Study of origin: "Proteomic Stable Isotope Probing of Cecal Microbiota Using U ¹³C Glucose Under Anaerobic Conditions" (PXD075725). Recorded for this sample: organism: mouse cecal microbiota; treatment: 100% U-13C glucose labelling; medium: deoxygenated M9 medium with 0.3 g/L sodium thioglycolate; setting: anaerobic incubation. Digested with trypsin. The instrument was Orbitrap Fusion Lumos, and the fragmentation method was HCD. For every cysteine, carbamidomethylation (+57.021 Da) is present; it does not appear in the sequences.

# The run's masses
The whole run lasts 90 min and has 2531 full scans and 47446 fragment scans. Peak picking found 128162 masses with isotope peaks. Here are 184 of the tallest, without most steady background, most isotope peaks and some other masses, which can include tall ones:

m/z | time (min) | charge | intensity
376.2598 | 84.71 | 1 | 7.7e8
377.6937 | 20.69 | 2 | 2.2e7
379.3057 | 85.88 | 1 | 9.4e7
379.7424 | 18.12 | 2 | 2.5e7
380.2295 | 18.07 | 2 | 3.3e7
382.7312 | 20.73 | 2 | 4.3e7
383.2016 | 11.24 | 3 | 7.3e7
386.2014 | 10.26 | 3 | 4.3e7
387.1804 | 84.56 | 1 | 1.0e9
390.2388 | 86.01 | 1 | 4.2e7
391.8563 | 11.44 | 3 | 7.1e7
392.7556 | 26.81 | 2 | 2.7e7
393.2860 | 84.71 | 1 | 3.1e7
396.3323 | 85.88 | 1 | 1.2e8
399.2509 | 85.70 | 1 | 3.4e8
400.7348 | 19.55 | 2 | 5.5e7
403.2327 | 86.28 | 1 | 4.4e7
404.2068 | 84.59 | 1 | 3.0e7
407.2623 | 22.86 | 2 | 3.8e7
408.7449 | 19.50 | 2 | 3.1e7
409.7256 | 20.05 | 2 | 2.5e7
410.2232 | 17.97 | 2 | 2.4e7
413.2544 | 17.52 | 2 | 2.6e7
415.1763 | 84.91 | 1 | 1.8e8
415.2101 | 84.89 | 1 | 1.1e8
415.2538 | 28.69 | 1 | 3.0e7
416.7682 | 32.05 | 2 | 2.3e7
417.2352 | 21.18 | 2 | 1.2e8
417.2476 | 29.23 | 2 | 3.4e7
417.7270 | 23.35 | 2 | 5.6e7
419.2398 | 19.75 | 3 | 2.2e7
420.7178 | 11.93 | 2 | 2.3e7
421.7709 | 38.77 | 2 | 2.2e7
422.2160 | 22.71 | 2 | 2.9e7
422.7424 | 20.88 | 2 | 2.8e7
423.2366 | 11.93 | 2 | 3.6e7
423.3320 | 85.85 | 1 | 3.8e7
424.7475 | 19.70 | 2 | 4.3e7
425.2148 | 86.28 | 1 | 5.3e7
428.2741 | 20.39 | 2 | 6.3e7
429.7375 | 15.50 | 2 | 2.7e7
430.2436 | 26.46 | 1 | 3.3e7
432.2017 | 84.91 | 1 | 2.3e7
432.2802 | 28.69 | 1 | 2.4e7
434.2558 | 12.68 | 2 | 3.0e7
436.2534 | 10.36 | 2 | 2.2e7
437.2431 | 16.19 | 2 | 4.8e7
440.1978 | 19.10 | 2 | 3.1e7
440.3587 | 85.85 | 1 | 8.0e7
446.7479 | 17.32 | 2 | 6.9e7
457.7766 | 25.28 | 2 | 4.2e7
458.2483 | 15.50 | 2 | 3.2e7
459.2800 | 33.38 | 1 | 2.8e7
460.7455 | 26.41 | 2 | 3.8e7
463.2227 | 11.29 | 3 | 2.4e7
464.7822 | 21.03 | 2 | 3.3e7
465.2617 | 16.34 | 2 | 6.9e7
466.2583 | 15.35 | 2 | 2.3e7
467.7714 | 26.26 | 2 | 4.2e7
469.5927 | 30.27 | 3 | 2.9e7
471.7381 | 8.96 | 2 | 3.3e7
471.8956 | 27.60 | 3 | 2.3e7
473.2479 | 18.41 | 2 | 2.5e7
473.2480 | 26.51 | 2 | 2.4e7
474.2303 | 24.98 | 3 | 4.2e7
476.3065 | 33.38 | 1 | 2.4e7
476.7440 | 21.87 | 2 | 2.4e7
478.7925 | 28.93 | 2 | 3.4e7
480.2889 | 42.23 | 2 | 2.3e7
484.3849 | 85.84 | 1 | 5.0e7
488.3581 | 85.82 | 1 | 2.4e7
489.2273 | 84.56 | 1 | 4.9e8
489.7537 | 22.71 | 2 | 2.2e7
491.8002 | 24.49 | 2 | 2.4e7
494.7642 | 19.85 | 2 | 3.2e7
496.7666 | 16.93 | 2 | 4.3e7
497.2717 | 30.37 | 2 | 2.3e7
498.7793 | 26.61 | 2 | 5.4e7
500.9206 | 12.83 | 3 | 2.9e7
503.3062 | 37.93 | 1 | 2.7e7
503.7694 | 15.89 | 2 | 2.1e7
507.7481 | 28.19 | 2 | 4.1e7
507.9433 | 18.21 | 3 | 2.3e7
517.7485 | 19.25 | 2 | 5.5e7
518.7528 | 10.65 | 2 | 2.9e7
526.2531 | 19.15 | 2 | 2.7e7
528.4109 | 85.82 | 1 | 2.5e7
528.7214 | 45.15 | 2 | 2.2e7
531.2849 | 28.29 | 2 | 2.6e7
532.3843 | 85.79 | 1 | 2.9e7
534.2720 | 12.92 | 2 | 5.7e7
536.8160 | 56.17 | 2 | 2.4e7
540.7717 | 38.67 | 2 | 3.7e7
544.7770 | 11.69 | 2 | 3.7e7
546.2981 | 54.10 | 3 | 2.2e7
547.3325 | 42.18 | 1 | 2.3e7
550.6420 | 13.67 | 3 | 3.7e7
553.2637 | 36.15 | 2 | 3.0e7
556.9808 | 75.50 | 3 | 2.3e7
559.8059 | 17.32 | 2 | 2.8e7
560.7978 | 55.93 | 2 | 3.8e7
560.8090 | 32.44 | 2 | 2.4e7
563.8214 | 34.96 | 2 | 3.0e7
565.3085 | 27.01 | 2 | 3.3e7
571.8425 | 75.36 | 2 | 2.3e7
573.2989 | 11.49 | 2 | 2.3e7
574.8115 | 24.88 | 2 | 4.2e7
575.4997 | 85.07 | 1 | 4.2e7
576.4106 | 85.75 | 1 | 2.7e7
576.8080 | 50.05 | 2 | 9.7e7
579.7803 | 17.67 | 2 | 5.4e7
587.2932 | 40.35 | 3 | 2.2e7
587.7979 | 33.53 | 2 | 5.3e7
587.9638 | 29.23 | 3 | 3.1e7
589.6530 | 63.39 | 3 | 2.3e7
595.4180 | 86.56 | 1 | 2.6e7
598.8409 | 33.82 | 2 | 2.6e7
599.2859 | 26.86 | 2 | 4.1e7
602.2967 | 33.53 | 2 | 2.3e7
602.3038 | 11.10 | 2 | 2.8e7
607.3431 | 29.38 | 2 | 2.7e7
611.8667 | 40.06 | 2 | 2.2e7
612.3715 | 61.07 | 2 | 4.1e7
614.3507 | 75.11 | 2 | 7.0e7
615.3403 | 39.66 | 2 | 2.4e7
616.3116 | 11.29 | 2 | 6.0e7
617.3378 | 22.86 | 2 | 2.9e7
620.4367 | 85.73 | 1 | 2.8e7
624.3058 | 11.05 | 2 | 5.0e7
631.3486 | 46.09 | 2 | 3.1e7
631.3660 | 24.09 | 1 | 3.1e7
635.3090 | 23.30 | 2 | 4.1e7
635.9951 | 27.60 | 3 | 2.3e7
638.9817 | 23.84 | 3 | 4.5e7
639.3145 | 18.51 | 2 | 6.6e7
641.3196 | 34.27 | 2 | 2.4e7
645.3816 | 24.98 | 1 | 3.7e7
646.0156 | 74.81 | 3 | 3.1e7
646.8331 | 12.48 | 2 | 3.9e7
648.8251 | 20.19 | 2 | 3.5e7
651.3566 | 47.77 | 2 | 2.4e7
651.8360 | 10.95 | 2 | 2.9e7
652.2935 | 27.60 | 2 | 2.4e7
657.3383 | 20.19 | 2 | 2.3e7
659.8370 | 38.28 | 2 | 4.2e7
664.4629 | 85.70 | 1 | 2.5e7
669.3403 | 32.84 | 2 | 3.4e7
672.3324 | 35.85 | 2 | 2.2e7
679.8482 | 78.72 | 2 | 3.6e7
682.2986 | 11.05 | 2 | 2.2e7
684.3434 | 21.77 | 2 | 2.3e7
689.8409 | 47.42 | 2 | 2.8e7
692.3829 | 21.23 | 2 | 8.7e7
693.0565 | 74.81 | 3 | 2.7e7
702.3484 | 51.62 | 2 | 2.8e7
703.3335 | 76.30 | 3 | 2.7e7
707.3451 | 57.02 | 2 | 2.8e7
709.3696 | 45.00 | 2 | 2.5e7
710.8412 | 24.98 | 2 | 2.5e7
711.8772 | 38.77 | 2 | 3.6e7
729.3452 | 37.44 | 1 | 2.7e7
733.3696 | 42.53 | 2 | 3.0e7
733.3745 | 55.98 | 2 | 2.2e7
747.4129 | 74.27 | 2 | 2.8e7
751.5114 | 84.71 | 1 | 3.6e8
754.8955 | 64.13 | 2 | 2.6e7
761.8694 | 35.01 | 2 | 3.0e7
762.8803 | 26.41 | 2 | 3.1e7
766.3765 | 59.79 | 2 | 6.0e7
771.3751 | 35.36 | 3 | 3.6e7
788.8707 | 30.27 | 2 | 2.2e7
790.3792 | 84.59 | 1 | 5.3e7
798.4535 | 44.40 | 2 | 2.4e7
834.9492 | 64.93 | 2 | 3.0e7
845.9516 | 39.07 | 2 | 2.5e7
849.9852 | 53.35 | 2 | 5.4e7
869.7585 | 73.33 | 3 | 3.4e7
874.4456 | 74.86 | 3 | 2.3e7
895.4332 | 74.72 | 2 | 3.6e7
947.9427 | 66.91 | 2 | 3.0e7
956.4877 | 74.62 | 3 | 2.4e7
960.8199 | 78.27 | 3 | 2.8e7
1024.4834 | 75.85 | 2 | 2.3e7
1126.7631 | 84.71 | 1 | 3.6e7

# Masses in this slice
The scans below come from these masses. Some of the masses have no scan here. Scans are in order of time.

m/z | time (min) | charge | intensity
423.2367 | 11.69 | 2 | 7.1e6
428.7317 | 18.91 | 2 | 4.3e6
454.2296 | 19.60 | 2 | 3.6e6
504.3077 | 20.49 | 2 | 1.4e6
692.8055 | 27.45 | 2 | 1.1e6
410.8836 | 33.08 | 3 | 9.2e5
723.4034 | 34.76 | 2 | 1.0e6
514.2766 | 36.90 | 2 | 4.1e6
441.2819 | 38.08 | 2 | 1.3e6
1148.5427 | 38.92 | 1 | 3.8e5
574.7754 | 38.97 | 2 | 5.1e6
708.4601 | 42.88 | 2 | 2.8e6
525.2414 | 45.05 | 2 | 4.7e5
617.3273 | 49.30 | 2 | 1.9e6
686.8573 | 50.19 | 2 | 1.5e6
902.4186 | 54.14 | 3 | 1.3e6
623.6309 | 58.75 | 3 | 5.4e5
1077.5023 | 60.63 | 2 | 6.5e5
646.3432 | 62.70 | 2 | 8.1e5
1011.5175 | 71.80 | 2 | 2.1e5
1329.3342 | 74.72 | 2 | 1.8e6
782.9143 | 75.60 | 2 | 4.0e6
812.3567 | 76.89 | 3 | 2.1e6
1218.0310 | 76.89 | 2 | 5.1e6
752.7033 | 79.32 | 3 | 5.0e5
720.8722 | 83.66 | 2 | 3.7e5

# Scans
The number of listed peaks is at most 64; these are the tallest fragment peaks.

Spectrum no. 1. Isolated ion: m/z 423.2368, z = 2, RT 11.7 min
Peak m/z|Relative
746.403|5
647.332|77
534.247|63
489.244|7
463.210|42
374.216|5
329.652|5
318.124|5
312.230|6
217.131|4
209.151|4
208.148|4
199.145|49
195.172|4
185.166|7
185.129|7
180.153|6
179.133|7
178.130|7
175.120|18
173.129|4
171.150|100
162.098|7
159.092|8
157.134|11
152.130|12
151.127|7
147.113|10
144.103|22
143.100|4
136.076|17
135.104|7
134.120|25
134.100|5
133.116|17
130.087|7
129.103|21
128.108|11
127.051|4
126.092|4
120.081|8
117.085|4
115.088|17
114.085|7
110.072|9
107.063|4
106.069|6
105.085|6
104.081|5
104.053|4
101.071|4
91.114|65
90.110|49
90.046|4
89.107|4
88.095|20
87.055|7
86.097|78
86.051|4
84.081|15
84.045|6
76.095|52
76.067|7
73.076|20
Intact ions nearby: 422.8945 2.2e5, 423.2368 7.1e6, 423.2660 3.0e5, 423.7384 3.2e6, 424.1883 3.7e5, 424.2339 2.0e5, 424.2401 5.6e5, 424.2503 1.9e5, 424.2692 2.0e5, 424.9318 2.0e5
Plausible peptides:
1. VVLAGACR, probability 0.98
Identified fragments: 86.097 -> imm L/I, 157.134 -> internal LA-CO, 171.150 -> a2+, 175.120 -> y1+, 185.129 -> internal LA, 199.145 -> b2+, 312.230 -> b3+, 318.124 -> y2-NH3+, 463.210 -> y4+, 534.247 -> y5+, 647.332 -> y6+, 746.403 -> y7+

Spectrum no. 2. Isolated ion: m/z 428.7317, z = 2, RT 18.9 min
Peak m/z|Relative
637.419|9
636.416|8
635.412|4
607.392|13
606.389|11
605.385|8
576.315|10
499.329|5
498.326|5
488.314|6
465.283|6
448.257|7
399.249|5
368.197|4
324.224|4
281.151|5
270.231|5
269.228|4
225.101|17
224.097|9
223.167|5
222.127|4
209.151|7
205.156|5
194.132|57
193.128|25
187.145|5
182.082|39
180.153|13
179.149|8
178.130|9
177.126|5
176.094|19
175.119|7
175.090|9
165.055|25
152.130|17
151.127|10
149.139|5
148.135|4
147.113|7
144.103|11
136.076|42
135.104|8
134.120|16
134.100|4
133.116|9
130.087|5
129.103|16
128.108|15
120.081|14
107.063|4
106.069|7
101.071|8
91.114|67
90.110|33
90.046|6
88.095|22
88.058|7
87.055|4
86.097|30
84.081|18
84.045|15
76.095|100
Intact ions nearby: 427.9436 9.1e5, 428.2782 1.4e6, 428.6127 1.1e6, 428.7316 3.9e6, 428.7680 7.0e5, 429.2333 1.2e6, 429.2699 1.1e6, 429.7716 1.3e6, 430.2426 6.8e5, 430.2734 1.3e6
Plausible peptides: not identified

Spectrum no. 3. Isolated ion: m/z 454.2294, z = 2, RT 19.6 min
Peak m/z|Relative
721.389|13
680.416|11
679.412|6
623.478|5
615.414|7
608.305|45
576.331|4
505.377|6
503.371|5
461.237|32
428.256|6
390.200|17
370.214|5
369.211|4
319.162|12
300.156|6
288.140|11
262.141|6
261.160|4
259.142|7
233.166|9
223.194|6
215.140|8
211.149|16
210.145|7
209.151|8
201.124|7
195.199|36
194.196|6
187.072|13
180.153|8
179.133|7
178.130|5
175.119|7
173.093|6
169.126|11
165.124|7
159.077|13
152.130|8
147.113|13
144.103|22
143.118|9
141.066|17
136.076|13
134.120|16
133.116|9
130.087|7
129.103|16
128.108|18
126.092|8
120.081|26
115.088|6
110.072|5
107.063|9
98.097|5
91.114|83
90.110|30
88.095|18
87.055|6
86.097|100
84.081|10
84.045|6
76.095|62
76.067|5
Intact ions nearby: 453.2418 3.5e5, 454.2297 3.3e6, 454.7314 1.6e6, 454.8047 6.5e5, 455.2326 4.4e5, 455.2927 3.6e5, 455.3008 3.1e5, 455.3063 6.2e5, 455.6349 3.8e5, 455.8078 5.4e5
Plausible peptides:
1. ADIFAAGDK, probability 0.99
Identified fragments: 84.081 -> imm K-NH3, 86.097 -> imm L/I, 120.081 -> imm F, 129.103 -> y1-H2O+, 130.087 -> y1-NH3+, 147.113 -> y1+, 159.077 -> a2+, 187.072 -> b2+, 262.141 -> y2+, 300.156 -> b3+, 319.162 -> y3+, 390.200 -> y4+, 461.237 -> y5+, 608.305 -> y6+, 721.389 -> y7+

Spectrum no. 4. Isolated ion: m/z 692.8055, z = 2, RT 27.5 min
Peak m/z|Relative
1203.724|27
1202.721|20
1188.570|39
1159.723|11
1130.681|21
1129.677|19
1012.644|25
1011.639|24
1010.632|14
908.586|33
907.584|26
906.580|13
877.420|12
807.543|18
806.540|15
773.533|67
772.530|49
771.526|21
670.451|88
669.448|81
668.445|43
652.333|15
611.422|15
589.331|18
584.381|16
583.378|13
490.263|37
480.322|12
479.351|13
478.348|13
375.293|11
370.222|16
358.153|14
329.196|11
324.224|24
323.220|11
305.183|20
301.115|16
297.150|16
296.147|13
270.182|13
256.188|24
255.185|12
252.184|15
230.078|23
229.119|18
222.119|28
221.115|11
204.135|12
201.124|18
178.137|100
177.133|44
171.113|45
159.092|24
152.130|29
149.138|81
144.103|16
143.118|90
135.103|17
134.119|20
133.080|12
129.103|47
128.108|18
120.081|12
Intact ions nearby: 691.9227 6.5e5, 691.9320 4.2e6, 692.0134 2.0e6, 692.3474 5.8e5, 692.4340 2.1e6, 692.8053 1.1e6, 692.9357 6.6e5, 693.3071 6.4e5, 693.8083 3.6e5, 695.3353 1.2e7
Plausible peptides:
1. NDADAM[+15.9949]VFQTEK, probability 0.90
Identified fragments: 120.081 -> imm F, 129.103 -> y1-H2O+, 230.078 -> b2+, 301.115 -> b3+, 652.333 -> y5+
Likely co-fragmented peptide: AVVENGWKPVDCQVGQTGK (3+, m/z 691.35): 171.113 -> b2+, 204.135 -> y2+, 270.182 -> b3+, 305.183 -> y3+, 490.263 -> y5+, 589.331 -> y6+, 877.420 -> y8+, 1188.570 -> y11+

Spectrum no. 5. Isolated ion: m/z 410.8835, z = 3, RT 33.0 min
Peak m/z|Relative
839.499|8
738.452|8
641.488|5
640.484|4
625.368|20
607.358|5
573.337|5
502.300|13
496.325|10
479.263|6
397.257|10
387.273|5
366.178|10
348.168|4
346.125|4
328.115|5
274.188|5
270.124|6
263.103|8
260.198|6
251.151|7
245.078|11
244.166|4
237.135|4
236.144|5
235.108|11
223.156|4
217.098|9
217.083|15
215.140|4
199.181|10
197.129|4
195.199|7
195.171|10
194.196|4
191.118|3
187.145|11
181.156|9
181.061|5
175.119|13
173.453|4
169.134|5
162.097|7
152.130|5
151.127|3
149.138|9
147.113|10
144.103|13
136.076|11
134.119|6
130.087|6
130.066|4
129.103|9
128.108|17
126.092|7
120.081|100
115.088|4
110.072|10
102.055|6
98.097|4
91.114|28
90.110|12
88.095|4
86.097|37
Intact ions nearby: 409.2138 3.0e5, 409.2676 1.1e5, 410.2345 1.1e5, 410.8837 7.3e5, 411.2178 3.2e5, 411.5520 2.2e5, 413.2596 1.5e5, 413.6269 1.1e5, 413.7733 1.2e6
Plausible peptides:
1. FDETIEVHIK, probability 0.99
Identified fragments: 86.097 -> imm L/I, 102.055 -> imm E, 110.072 -> imm H, 120.081 -> imm F, 129.103 -> y1-H2O+, 130.087 -> y1-NH3+, 147.113 -> y1+, 187.145 -> internal TI-CO, 197.129 -> internal TI-H2O, 215.140 -> internal TI, 217.083 -> internal DE-CO, 223.156 -> internal HI-CO, 235.108 -> a2+, 237.135 -> internal VH, 245.078 -> internal DE, 251.151 -> internal HI, 260.198 -> y2+, 263.103 -> b2+, 328.115 -> internal DET-H2O, 346.125 -> internal DET, 348.168 -> internal EVH-H2O, 366.178 -> internal EVH, 397.257 -> y3+, 479.263 -> internal IEVH, 496.325 -> y4+, 607.358 -> y5-H2O+, 625.368 -> y5+, 738.452 -> y6+, 839.499 -> y7+

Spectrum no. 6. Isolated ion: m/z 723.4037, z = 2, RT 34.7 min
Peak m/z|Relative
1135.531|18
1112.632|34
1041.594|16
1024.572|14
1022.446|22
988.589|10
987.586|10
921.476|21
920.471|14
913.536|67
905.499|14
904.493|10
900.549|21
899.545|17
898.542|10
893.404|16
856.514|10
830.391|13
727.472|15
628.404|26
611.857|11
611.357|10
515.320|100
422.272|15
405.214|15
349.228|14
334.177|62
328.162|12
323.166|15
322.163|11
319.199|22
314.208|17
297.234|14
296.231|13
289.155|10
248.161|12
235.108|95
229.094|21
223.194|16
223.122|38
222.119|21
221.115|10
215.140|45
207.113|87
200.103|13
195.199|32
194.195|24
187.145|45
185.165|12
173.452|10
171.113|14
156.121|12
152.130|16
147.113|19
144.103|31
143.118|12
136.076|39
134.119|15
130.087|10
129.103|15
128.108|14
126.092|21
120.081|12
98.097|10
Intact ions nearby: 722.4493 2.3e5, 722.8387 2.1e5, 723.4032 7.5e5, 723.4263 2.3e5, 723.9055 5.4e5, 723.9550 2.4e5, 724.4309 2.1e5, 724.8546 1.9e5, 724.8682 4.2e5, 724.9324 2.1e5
Plausible peptides:
1. AYVAQGEVLPVATK, probability 0.99
Identified fragments: 129.103 -> y1-H2O+, 130.087 -> y1-NH3+, 136.076 -> imm Y, 143.118 -> internal VA-CO, 147.113 -> y1+, 171.113 -> internal VA, 200.103 -> internal AQ, 207.113 -> a2+, 235.108 -> b2+, 248.161 -> y2+, 319.199 -> y3+, 334.177 -> b3+, 405.214 -> b4+, 515.320 -> y5+, 628.404 -> y6+, 727.472 -> y7+, 856.514 -> y8+, 913.536 -> y9+, 1024.572 -> y10-NH3+, 1041.594 -> y10+, 1112.632 -> y11+

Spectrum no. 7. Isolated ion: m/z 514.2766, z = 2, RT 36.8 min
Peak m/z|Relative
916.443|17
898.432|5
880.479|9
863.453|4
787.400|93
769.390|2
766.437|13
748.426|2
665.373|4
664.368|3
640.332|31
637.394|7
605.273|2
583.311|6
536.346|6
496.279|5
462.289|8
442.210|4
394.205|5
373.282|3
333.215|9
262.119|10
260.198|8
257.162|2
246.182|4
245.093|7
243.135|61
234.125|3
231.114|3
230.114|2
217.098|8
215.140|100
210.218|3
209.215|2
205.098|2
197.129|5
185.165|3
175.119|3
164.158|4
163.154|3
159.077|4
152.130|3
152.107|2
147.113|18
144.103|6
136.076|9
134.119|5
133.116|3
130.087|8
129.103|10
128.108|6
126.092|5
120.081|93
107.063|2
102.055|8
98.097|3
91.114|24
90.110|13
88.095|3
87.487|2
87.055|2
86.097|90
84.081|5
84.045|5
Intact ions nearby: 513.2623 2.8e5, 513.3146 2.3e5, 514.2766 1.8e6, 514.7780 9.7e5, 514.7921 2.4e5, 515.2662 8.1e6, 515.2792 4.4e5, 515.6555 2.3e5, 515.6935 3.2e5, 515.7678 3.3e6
Plausible peptides:
1. FNETYLLK, probability 0.99
Identified fragments: 84.045 -> imm E-H2O, 84.081 -> imm K-NH3, 86.097 -> imm L/I, 87.055 -> imm N, 102.055 -> imm E, 120.081 -> imm F, 129.103 -> y1-H2O+, 130.087 -> y1-NH3+, 136.076 -> imm Y, 147.113 -> y1+, 234.125 -> a2+, 245.093 -> b2-NH3+, 260.198 -> y2+, 262.119 -> b2+, 373.282 -> y3+, 536.346 -> y4+, 637.394 -> y5+, 748.426 -> y6-H2O+, 766.437 -> y6+, 863.453 -> y7-NH3+, 880.479 -> y7+

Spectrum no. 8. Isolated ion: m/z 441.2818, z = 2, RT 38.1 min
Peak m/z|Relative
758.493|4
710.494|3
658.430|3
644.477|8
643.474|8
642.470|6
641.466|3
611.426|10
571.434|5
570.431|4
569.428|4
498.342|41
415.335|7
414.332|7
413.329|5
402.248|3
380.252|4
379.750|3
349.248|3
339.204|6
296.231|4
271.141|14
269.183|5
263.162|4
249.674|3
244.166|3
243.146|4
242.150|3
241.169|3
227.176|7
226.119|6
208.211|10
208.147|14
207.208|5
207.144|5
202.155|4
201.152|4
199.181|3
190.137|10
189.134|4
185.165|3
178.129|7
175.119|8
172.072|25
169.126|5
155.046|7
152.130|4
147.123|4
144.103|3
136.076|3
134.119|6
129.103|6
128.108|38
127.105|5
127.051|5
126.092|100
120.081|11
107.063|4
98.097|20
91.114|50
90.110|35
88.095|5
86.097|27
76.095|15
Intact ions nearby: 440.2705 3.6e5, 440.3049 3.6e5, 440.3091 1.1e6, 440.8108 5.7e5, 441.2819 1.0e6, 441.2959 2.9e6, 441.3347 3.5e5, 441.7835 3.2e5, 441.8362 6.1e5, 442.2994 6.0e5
Plausible peptides:
1. GNVIPLIR, probability 0.95
Identified fragments: 86.097 -> imm L/I, 155.046 -> b2-NH3+, 172.072 -> b2+, 175.119 -> y1+, 243.146 -> a3+, 249.674 -> y4++, 271.141 -> b3+, 498.342 -> y4+, 611.426 -> y5+, 710.494 -> y6+

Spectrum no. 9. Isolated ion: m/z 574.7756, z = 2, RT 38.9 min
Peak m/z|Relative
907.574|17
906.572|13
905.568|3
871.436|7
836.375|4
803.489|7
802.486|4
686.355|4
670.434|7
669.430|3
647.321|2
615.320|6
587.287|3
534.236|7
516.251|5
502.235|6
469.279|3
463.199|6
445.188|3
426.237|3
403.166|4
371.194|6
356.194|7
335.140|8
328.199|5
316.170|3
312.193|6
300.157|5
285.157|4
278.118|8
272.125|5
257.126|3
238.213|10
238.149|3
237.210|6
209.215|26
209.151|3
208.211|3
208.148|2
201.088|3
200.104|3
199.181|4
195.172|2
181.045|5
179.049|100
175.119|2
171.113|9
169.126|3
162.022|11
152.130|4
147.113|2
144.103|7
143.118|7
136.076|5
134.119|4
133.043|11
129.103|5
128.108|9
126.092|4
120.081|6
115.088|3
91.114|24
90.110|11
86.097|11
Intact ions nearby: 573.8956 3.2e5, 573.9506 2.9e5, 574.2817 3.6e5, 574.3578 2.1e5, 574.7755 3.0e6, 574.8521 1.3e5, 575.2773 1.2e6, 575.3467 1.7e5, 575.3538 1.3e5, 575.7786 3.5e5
Plausible peptides:
1. VAEAMLAQGVC, probability 0.99
Identified fragments: 86.097 -> imm L/I, 133.043 -> imm C(cam), 143.118 -> a2+, 171.113 -> b2+, 179.049 -> y1+, 257.126 -> internal AQG, 272.125 -> internal AEA, 278.118 -> y2+, 285.157 -> internal QGV, 300.157 -> b3+, 316.170 -> internal AML, 335.140 -> y3+, 356.194 -> internal AQGV, 371.194 -> b4+, 403.166 -> internal AEAM, 445.188 -> y4-H2O+, 463.199 -> y4+, 502.235 -> b5+, 534.236 -> y5+, 615.320 -> b6+, 647.321 -> y6+, 686.355 -> b7+, 871.436 -> b9+

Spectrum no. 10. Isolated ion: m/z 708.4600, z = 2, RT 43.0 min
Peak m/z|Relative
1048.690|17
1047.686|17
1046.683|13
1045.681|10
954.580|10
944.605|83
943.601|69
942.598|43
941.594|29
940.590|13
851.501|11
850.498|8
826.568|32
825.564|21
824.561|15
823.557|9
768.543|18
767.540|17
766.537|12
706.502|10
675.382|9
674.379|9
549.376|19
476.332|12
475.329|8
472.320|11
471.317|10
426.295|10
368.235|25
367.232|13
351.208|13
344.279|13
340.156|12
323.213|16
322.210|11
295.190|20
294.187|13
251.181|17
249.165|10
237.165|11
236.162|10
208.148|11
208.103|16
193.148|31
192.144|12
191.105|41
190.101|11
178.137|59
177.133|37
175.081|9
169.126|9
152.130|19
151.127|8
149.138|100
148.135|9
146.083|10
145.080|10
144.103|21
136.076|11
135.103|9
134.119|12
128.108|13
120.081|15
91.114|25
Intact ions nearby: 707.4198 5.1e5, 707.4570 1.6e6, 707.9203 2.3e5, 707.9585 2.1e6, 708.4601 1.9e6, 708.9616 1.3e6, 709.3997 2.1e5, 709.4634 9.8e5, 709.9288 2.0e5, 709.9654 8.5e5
Plausible peptides: no reliable match

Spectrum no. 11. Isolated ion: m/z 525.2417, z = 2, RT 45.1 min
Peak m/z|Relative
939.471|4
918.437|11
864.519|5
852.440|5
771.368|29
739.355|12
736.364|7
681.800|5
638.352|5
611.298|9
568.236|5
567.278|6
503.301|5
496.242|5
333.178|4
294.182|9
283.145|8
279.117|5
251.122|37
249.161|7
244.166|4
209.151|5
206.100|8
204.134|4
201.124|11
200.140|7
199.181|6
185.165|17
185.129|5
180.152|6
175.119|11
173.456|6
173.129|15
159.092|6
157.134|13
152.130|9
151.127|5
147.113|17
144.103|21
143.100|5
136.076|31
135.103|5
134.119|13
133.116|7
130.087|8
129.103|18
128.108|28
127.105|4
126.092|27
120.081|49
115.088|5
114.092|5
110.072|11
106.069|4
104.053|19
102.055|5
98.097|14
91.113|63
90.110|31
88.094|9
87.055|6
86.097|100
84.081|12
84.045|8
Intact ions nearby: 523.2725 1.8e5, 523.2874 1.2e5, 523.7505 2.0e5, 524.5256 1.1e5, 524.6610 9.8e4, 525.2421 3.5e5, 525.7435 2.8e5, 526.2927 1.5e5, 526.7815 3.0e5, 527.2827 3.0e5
Plausible peptides:
1. MFGFAYGEK, probability 0.99
Identified fragments: 84.045 -> imm E-H2O, 84.081 -> imm K-NH3, 102.055 -> imm E, 104.053 -> imm M, 120.081 -> imm F, 129.103 -> y1-H2O+, 130.087 -> y1-NH3+, 136.076 -> imm Y, 147.113 -> y1+, 251.122 -> a2+, 279.117 -> b2+, 333.178 -> y3+, 496.242 -> y4+, 567.278 -> y5+, 771.368 -> y7+, 918.437 -> y8+

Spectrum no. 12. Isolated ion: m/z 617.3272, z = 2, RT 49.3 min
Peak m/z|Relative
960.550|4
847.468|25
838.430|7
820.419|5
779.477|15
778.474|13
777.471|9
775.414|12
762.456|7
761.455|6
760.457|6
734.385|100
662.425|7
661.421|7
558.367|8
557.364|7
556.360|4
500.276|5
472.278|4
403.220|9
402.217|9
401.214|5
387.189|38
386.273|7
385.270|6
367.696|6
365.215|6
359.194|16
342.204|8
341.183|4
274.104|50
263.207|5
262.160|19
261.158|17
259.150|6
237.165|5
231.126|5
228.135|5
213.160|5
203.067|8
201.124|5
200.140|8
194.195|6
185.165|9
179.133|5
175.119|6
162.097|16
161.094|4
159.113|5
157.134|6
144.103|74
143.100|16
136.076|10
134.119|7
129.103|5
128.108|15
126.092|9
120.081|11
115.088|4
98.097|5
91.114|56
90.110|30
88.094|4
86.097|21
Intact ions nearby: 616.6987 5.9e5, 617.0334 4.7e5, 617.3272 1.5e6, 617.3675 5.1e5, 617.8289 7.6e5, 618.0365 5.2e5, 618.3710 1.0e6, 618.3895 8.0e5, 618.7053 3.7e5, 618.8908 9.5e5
Plausible peptides:
1. SDAIIPVSEFR, probability 0.70
Identified fragments: 86.097 -> imm L/I, 120.081 -> imm F, 175.119 -> y1+, 203.067 -> b2+, 274.104 -> b3+, 359.194 -> a4+, 367.696 -> y6++, 387.189 -> b4+, 472.278 -> a5+, 500.276 -> b5+, 734.385 -> y6+, 847.468 -> y7+, 960.550 -> y8+

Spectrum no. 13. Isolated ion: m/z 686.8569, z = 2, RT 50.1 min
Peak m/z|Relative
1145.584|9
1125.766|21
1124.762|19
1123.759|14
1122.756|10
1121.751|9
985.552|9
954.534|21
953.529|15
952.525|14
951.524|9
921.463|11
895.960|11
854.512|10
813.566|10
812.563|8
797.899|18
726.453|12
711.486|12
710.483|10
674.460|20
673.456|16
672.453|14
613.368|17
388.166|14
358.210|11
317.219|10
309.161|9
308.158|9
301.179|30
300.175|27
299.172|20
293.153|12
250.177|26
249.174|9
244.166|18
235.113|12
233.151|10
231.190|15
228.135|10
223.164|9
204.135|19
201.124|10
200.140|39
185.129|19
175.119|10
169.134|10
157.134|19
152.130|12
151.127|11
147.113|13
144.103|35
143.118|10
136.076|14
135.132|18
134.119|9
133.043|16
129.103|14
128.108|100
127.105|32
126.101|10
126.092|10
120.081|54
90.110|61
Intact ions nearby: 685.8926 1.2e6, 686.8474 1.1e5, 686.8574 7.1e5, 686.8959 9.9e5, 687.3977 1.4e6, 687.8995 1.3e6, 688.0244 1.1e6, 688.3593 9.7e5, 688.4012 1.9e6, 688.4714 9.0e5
Plausible peptides:
1. NLCMQIAALNPK, probability 0.90
Identified fragments: 129.103 -> y1-H2O+, 133.043 -> imm C(cam), 147.113 -> y1+, 200.140 -> a2+, 228.135 -> b2+, 244.166 -> y2+, 358.210 -> y3+, 388.166 -> b3+, 613.368 -> y6+, 726.453 -> y7+, 854.512 -> y8+, 985.552 -> y9+, 1145.584 -> y10+

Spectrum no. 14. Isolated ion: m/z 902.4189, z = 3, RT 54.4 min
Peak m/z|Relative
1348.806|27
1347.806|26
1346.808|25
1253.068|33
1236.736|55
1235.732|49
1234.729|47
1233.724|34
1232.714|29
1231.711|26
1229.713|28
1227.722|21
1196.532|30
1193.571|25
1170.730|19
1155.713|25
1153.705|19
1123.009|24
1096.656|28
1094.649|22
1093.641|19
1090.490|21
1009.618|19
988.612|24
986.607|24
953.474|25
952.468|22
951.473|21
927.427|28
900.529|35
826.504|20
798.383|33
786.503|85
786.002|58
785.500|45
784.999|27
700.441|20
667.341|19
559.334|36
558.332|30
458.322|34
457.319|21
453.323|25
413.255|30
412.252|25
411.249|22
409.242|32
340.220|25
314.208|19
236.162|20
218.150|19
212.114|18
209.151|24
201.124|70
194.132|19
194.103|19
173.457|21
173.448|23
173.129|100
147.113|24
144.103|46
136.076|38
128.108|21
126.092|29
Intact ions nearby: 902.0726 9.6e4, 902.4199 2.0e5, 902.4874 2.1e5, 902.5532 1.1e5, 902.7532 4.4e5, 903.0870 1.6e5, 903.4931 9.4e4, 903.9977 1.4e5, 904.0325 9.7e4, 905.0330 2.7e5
Plausible peptides: none found

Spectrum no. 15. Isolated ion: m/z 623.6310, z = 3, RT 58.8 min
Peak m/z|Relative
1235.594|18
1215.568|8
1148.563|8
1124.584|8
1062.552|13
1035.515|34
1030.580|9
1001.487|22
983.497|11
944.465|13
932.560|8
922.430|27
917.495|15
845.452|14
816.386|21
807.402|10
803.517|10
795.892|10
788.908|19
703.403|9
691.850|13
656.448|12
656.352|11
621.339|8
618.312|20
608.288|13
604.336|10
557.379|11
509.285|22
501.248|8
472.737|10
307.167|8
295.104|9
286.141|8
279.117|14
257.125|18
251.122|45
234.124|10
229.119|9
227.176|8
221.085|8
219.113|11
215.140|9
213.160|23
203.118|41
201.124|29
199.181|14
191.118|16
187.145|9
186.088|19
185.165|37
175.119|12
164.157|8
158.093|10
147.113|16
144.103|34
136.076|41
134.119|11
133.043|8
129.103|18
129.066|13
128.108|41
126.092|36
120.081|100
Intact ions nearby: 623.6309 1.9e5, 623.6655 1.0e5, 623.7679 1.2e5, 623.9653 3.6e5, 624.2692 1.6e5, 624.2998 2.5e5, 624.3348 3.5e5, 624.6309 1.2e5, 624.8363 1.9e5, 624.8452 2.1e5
Plausible peptides:
1. FMAGQVSFGPWYDHVK, probability 0.90
Identified fragments: 120.081 -> imm F, 129.103 -> y1-H2O+, 136.076 -> imm Y, 147.113 -> y1+, 251.122 -> a2+, 257.125 -> internal AGQ, 279.117 -> b2+, 472.737 -> y7++, 501.248 -> y8++, 795.892 -> y14++, 944.465 -> y7+, 1001.487 -> y8+, 1148.563 -> y9+, 1235.594 -> y10+
Likely co-fragmented peptide: VLLDADGELFR (2+, m/z 624.33): 175.119 -> y1+, 213.160 -> b2+, 621.339 -> y5+, 807.402 -> y7+, 922.430 -> y8+, 1035.515 -> y9+

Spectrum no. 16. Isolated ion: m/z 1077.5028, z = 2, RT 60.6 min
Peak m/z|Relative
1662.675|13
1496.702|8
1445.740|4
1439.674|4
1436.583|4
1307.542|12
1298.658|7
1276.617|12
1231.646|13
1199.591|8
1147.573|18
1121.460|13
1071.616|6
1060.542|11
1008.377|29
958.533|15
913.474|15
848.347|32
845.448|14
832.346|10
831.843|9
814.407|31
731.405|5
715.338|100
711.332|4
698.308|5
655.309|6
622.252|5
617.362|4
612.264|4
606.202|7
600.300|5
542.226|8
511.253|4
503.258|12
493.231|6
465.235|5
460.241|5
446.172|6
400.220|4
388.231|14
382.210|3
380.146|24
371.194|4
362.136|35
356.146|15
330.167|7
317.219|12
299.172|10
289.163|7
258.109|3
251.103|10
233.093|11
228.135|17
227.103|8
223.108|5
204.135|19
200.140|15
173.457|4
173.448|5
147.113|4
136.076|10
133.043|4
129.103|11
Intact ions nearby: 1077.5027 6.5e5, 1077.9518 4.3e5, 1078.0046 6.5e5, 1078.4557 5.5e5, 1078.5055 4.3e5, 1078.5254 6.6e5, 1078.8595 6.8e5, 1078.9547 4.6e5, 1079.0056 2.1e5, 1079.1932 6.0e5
Plausible peptides:
1. TLANEEGYESFVVPDDVGGR, probability 0.75
Identified fragments: 136.076 -> imm Y, 289.163 -> y3+, 299.172 -> internal LAN, 362.136 -> internal YES-H2O, 380.146 -> internal YES, 382.210 -> b4-H2O+, 388.231 -> y4+, 400.220 -> b4+, 503.258 -> y5+, 511.253 -> b5-H2O+, 698.308 -> b7-NH3+, 711.332 -> y13-H2O++, 814.407 -> y8+, 913.474 -> y9+, 1060.542 -> y10+, 1147.573 -> y11+, 1276.617 -> y12+, 1439.674 -> b13+, 1496.702 -> y14+

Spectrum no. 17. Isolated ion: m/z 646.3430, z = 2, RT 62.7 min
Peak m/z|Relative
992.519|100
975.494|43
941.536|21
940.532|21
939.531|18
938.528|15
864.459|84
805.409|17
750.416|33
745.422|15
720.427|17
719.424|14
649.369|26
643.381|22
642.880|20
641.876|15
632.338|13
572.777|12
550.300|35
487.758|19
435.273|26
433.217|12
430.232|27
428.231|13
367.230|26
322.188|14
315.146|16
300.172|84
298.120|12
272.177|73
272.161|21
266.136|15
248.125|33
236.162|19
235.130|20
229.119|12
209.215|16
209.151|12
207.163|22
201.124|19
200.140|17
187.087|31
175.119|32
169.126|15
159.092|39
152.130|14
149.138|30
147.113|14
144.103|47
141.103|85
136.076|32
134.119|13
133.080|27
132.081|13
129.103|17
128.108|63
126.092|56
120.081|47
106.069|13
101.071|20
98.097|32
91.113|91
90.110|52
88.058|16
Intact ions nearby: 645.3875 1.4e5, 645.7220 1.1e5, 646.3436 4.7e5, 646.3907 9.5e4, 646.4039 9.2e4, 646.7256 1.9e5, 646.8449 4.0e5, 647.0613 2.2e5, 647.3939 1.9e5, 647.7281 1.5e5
Plausible peptides:
1. LWQNTVDLFR, probability 0.99
Identified fragments: 101.071 -> imm Q, 120.081 -> imm F, 159.092 -> imm W, 175.119 -> y1+, 272.177 -> a2+, 300.172 -> b2+, 322.188 -> y2+, 428.231 -> b3+, 435.273 -> y3+, 487.758 -> y8-H2O++, 550.300 -> y4+, 632.338 -> y5-NH3+, 649.369 -> y5+, 750.416 -> y6+, 864.459 -> y7+, 975.494 -> y8-NH3+, 992.519 -> y8+

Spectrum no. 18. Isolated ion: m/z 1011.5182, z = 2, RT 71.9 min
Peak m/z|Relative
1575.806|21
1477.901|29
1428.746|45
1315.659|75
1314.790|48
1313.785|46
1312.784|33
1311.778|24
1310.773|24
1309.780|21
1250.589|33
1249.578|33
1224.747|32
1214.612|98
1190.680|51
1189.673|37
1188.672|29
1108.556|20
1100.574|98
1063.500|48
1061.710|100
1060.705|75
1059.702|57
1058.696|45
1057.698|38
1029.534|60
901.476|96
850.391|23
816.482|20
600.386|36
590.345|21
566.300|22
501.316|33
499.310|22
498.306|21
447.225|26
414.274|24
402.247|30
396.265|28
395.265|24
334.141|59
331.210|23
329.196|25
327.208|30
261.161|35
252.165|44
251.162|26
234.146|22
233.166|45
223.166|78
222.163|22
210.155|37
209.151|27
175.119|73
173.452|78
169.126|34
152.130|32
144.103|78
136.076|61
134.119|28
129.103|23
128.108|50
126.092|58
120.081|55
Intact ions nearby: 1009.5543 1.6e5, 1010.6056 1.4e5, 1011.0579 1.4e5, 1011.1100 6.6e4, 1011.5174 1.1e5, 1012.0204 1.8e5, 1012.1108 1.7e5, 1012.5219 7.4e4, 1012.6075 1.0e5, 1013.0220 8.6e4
Plausible peptides:
1. LFGEFLTNAQGEDVVAGVR, probability 0.99
Identified fragments: 120.081 -> imm F, 175.119 -> y1+, 233.166 -> a2+, 261.161 -> b2+, 331.210 -> y3+, 334.141 -> internal FGE, 402.247 -> y4+, 447.225 -> b4+, 501.316 -> y5+, 600.386 -> y6+, 901.476 -> y9+, 1029.534 -> y10+, 1100.574 -> y11+, 1214.612 -> y12+, 1315.659 -> y13+, 1428.746 -> y14+, 1575.806 -> y15+

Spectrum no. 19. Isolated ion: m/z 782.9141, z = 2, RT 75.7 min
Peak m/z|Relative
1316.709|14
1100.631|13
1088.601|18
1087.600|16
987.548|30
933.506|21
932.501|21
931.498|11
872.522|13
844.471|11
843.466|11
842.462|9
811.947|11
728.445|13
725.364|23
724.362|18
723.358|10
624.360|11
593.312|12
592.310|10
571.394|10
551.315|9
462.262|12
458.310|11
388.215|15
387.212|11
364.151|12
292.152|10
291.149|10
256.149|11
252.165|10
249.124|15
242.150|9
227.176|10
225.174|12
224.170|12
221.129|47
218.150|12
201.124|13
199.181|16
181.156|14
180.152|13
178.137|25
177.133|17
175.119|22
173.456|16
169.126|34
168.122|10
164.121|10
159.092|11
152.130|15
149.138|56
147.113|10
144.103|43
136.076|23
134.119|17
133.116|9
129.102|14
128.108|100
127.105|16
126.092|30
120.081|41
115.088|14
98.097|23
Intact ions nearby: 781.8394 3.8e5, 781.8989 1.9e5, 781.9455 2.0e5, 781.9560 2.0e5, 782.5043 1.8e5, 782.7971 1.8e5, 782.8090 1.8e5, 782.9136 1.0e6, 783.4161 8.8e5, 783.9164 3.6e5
Plausible peptides:
1. TFDTLDD[+14.0157]SVLGIVR, probability 0.35
2. TFDTLDDSVLGIVR[+14.0157], probability 0.10
Too few site-determining ions to place the modification firmly.
Identified fragments (first sequence): 120.081 -> imm F, 175.119 -> y1+, 221.129 -> a2+, 249.124 -> b2+, 364.151 -> b3+, 872.522 -> y8+, 987.548 -> y9+, 1100.631 -> y10+, 1316.709 -> y12+

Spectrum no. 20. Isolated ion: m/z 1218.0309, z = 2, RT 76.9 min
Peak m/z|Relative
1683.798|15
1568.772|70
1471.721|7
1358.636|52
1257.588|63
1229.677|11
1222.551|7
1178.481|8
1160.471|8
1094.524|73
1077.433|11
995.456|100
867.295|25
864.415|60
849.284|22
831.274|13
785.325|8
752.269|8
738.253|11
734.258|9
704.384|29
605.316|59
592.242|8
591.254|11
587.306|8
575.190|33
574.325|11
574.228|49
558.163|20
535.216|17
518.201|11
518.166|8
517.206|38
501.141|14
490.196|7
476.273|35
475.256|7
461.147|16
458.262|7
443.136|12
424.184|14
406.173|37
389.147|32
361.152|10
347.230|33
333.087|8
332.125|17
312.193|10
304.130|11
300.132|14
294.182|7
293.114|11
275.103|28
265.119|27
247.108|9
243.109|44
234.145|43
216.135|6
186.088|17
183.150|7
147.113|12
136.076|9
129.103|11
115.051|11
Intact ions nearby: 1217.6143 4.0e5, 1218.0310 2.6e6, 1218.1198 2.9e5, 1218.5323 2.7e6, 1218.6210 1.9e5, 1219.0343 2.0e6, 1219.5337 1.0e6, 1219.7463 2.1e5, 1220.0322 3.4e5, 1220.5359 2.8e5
Plausible peptides:
1. EYGGQGCDPLTYVMCVEELSK, probability 0.99
Identified fragments: 115.051 -> internal GG, 129.103 -> y1-H2O+, 136.076 -> imm Y, 147.113 -> y1+, 186.088 -> internal GQ, 216.135 -> y2-H2O+, 234.145 -> y2+, 243.109 -> internal GGQ, 265.119 -> a2+, 275.103 -> b2-H2O+, 293.114 -> b2+, 294.182 -> internal PLT-H2O, 300.132 -> internal GGQG, 312.193 -> internal PLT, 332.125 -> b3-H2O+, 333.087 -> internal GCD, 347.230 -> y3+, 389.147 -> b4-H2O+, 406.173 -> internal YGGQ, 458.262 -> y4-H2O+, 461.147 -> internal QGCD, 475.256 -> internal PLTY, 476.273 -> y4+, 517.206 -> b5-H2O+, 535.216 -> b5+, 574.228 -> b6-H2O+, 574.325 -> internal PLTYV, 587.306 -> y5-H2O+, 592.242 -> b6+, 605.316 -> y5+, 704.384 -> y6+, 734.258 -> b7-H2O+, 752.269 -> b7+, 849.284 -> b8-H2O+, 864.415 -> y7+, 867.295 -> b8+, 995.456 -> y8+, 1077.433 -> b10+, 1094.524 -> y9+, 1160.471 -> b11-H2O+, 1178.481 -> b11+, 1257.588 -> y10+, 1358.636 -> y11+, 1471.721 -> y12+, 1568.772 -> y13+, 1683.798 -> y14+

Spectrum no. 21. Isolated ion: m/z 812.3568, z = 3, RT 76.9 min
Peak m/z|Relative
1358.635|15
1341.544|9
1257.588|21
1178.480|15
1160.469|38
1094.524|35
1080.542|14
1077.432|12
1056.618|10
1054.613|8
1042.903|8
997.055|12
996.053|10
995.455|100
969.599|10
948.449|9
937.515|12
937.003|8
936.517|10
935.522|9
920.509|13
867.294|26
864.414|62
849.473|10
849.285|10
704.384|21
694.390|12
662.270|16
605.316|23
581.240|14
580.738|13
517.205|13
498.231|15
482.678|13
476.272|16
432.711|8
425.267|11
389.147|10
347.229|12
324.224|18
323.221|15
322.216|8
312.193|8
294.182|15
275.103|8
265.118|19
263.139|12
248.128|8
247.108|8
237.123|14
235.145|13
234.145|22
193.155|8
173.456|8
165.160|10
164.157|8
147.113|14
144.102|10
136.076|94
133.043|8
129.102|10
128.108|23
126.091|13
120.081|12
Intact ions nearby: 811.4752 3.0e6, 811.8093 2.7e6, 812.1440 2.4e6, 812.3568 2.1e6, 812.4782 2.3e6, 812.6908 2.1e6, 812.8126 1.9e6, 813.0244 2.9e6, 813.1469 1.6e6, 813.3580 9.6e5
Same neutral mass as scan 20, at another charge and at about the same time. Shared peaks include scan 20's y4+, y5+, y6+, y7+, y8+, y9+, y10+ and y11+.
Plausible peptides:
1. EYGGQGCDPLTYVMCVEELSK, probability 0.99
Identified fragments: 129.102 -> y1-H2O+, 133.043 -> imm C(cam), 136.076 -> imm Y, 147.113 -> y1+, 234.145 -> y2+, 235.145 -> internal YV-CO, 263.139 -> internal YV, 265.118 -> a2+, 275.103 -> b2-H2O+, 294.182 -> internal PLT-H2O, 312.193 -> internal PLT, 347.229 -> y3+, 389.147 -> b4-H2O+, 432.711 -> y7++, 476.272 -> y4+, 498.231 -> y8++, 517.205 -> b5-H2O+, 605.316 -> y5+, 704.384 -> y6+, 849.285 -> b8-H2O+, 864.414 -> y7+, 867.294 -> b8+, 995.455 -> y8+, 1077.432 -> b10+, 1094.524 -> y9+, 1160.469 -> b11-H2O+, 1178.480 -> b11+, 1257.588 -> y10+, 1341.544 -> b12+, 1358.635 -> y11+

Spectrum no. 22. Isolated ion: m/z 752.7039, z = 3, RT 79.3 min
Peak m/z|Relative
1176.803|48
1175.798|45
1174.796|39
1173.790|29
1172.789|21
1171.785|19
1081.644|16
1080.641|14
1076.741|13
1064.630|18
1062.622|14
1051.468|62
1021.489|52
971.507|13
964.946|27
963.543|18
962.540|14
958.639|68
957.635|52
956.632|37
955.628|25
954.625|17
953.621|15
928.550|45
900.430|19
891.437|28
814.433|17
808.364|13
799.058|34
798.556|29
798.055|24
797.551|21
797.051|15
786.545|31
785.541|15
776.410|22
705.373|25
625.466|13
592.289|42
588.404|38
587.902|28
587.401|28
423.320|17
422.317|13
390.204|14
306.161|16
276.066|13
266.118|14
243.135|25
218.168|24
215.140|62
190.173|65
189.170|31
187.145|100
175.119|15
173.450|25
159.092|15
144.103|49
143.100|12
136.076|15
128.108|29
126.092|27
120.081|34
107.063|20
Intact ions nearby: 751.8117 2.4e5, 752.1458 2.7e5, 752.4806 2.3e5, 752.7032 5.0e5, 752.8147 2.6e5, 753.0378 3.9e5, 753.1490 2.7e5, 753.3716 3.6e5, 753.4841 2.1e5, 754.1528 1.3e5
Plausible peptides:
1. TILEALNTDLVCDAINTAMR with a sodium ion in place of a proton (+21.982 Da); the site is not settled, probability 0.65
2. TLLEALNTDLVCDAINTAMR + a sodium ion in place of a proton (+21.982 Da) (site open), probability 0.20
The I/L forms fit the peaks equally well.
Identified fragments (first sequence): 175.119 -> y1+, 187.145 -> a2+, 215.140 -> b2+, 306.161 -> y2+, 592.289 -> y5+, 705.373 -> y6+, 776.410 -> y7+, 808.364 -> y14++, 891.437 -> y8+, 900.430 -> y16++, 964.946 -> y17++, 1021.489 -> y18++, 1051.468 -> y9+

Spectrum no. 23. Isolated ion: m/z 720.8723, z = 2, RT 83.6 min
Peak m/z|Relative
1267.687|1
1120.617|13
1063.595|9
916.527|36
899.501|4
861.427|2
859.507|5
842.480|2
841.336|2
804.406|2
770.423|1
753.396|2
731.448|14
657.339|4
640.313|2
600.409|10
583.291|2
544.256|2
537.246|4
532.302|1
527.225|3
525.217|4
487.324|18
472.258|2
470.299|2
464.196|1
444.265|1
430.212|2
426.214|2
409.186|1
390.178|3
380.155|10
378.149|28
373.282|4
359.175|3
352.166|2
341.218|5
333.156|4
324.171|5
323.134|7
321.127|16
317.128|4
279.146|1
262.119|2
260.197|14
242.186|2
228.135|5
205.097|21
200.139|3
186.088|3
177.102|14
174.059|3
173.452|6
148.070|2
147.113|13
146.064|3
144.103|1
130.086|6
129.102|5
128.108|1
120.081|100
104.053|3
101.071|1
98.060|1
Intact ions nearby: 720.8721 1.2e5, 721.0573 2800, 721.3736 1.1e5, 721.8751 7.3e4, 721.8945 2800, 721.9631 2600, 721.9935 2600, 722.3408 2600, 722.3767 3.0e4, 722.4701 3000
Plausible peptides:
1. [+42.0106]-MFGFGQMINILK, probability 0.99
Identified fragments: 101.071 -> imm Q, 104.053 -> imm M, 120.081 -> imm F, 129.102 -> y1-H2O+, 130.086 -> y1-NH3+, 146.064 -> a1+, 147.113 -> y1+, 174.059 -> b1+, 177.102 -> internal FG-CO, 186.088 -> internal GQ, 200.139 -> internal IN-CO, 205.097 -> internal FG, 228.135 -> internal IN, 242.186 -> y2-H2O+, 260.197 -> y2+, 262.119 -> internal GFG, 317.128 -> internal GQM, 321.127 -> b2+, 333.156 -> internal FGQ, 341.218 -> internal INI, 352.166 -> internal FGF, 359.175 -> internal MIN, 373.282 -> y3+, 378.149 -> b3+, 390.178 -> internal GFGQ, 409.186 -> internal FGFG, 430.212 -> internal GQMI, 464.196 -> internal FGQM, 470.299 -> y4-NH3+, 472.258 -> internal MINI, 487.324 -> y4+, 525.217 -> b4+, 532.302 -> y9++, 600.409 -> y5+, 731.448 -> y6+, 841.336 -> b7+, 842.480 -> y7-NH3+, 859.507 -> y7+, 899.501 -> y8-NH3+, 916.527 -> y8+, 1063.595 -> y9+, 1120.617 -> y10+, 1267.687 -> y11+

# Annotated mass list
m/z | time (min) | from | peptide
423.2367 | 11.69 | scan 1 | VVLAGACR
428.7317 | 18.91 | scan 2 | no label
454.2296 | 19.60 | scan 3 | ADIFAAGDK
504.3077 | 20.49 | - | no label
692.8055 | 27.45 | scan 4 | NDADAM[+15.9949]VFQTEK
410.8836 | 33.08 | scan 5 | FDETIEVHIK
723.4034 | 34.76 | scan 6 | AYVAQGEVLPVATK
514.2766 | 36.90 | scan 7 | FNETYLLK
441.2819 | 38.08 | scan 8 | GNVIPLIR
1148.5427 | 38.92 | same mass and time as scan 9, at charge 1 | VAEAMLAQGVC
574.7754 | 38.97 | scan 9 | VAEAMLAQGVC
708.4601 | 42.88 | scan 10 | no label
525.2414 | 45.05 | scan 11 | MFGFAYGEK
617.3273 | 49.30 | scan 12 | SDAIIPVSEFR (uncertain)
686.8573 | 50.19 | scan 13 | NLCMQIAALNPK
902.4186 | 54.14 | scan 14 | no label
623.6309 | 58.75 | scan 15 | FMAGQVSFGPWYDHVK
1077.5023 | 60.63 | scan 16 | TLANEEGYESFVVPDDVGGR (uncertain)
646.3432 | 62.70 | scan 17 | LWQNTVDLFR
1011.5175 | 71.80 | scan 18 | LFGEFLTNAQGEDVVAGVR
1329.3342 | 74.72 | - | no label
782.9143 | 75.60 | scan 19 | TFDTLDD[+14.0157]SVLGIVR (only a guess)
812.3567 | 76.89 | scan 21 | EYGGQGCDPLTYVMCVEELSK
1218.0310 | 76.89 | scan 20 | EYGGQGCDPLTYVMCVEELSK
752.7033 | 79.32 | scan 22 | TILEALNTDLVCDAINTAMR and a sodium ion in place of a proton (+21.982 Da), position not fixed by the fragments (I or L uncertain)
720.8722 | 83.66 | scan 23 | [+42.0106]-MFGFGQMINILK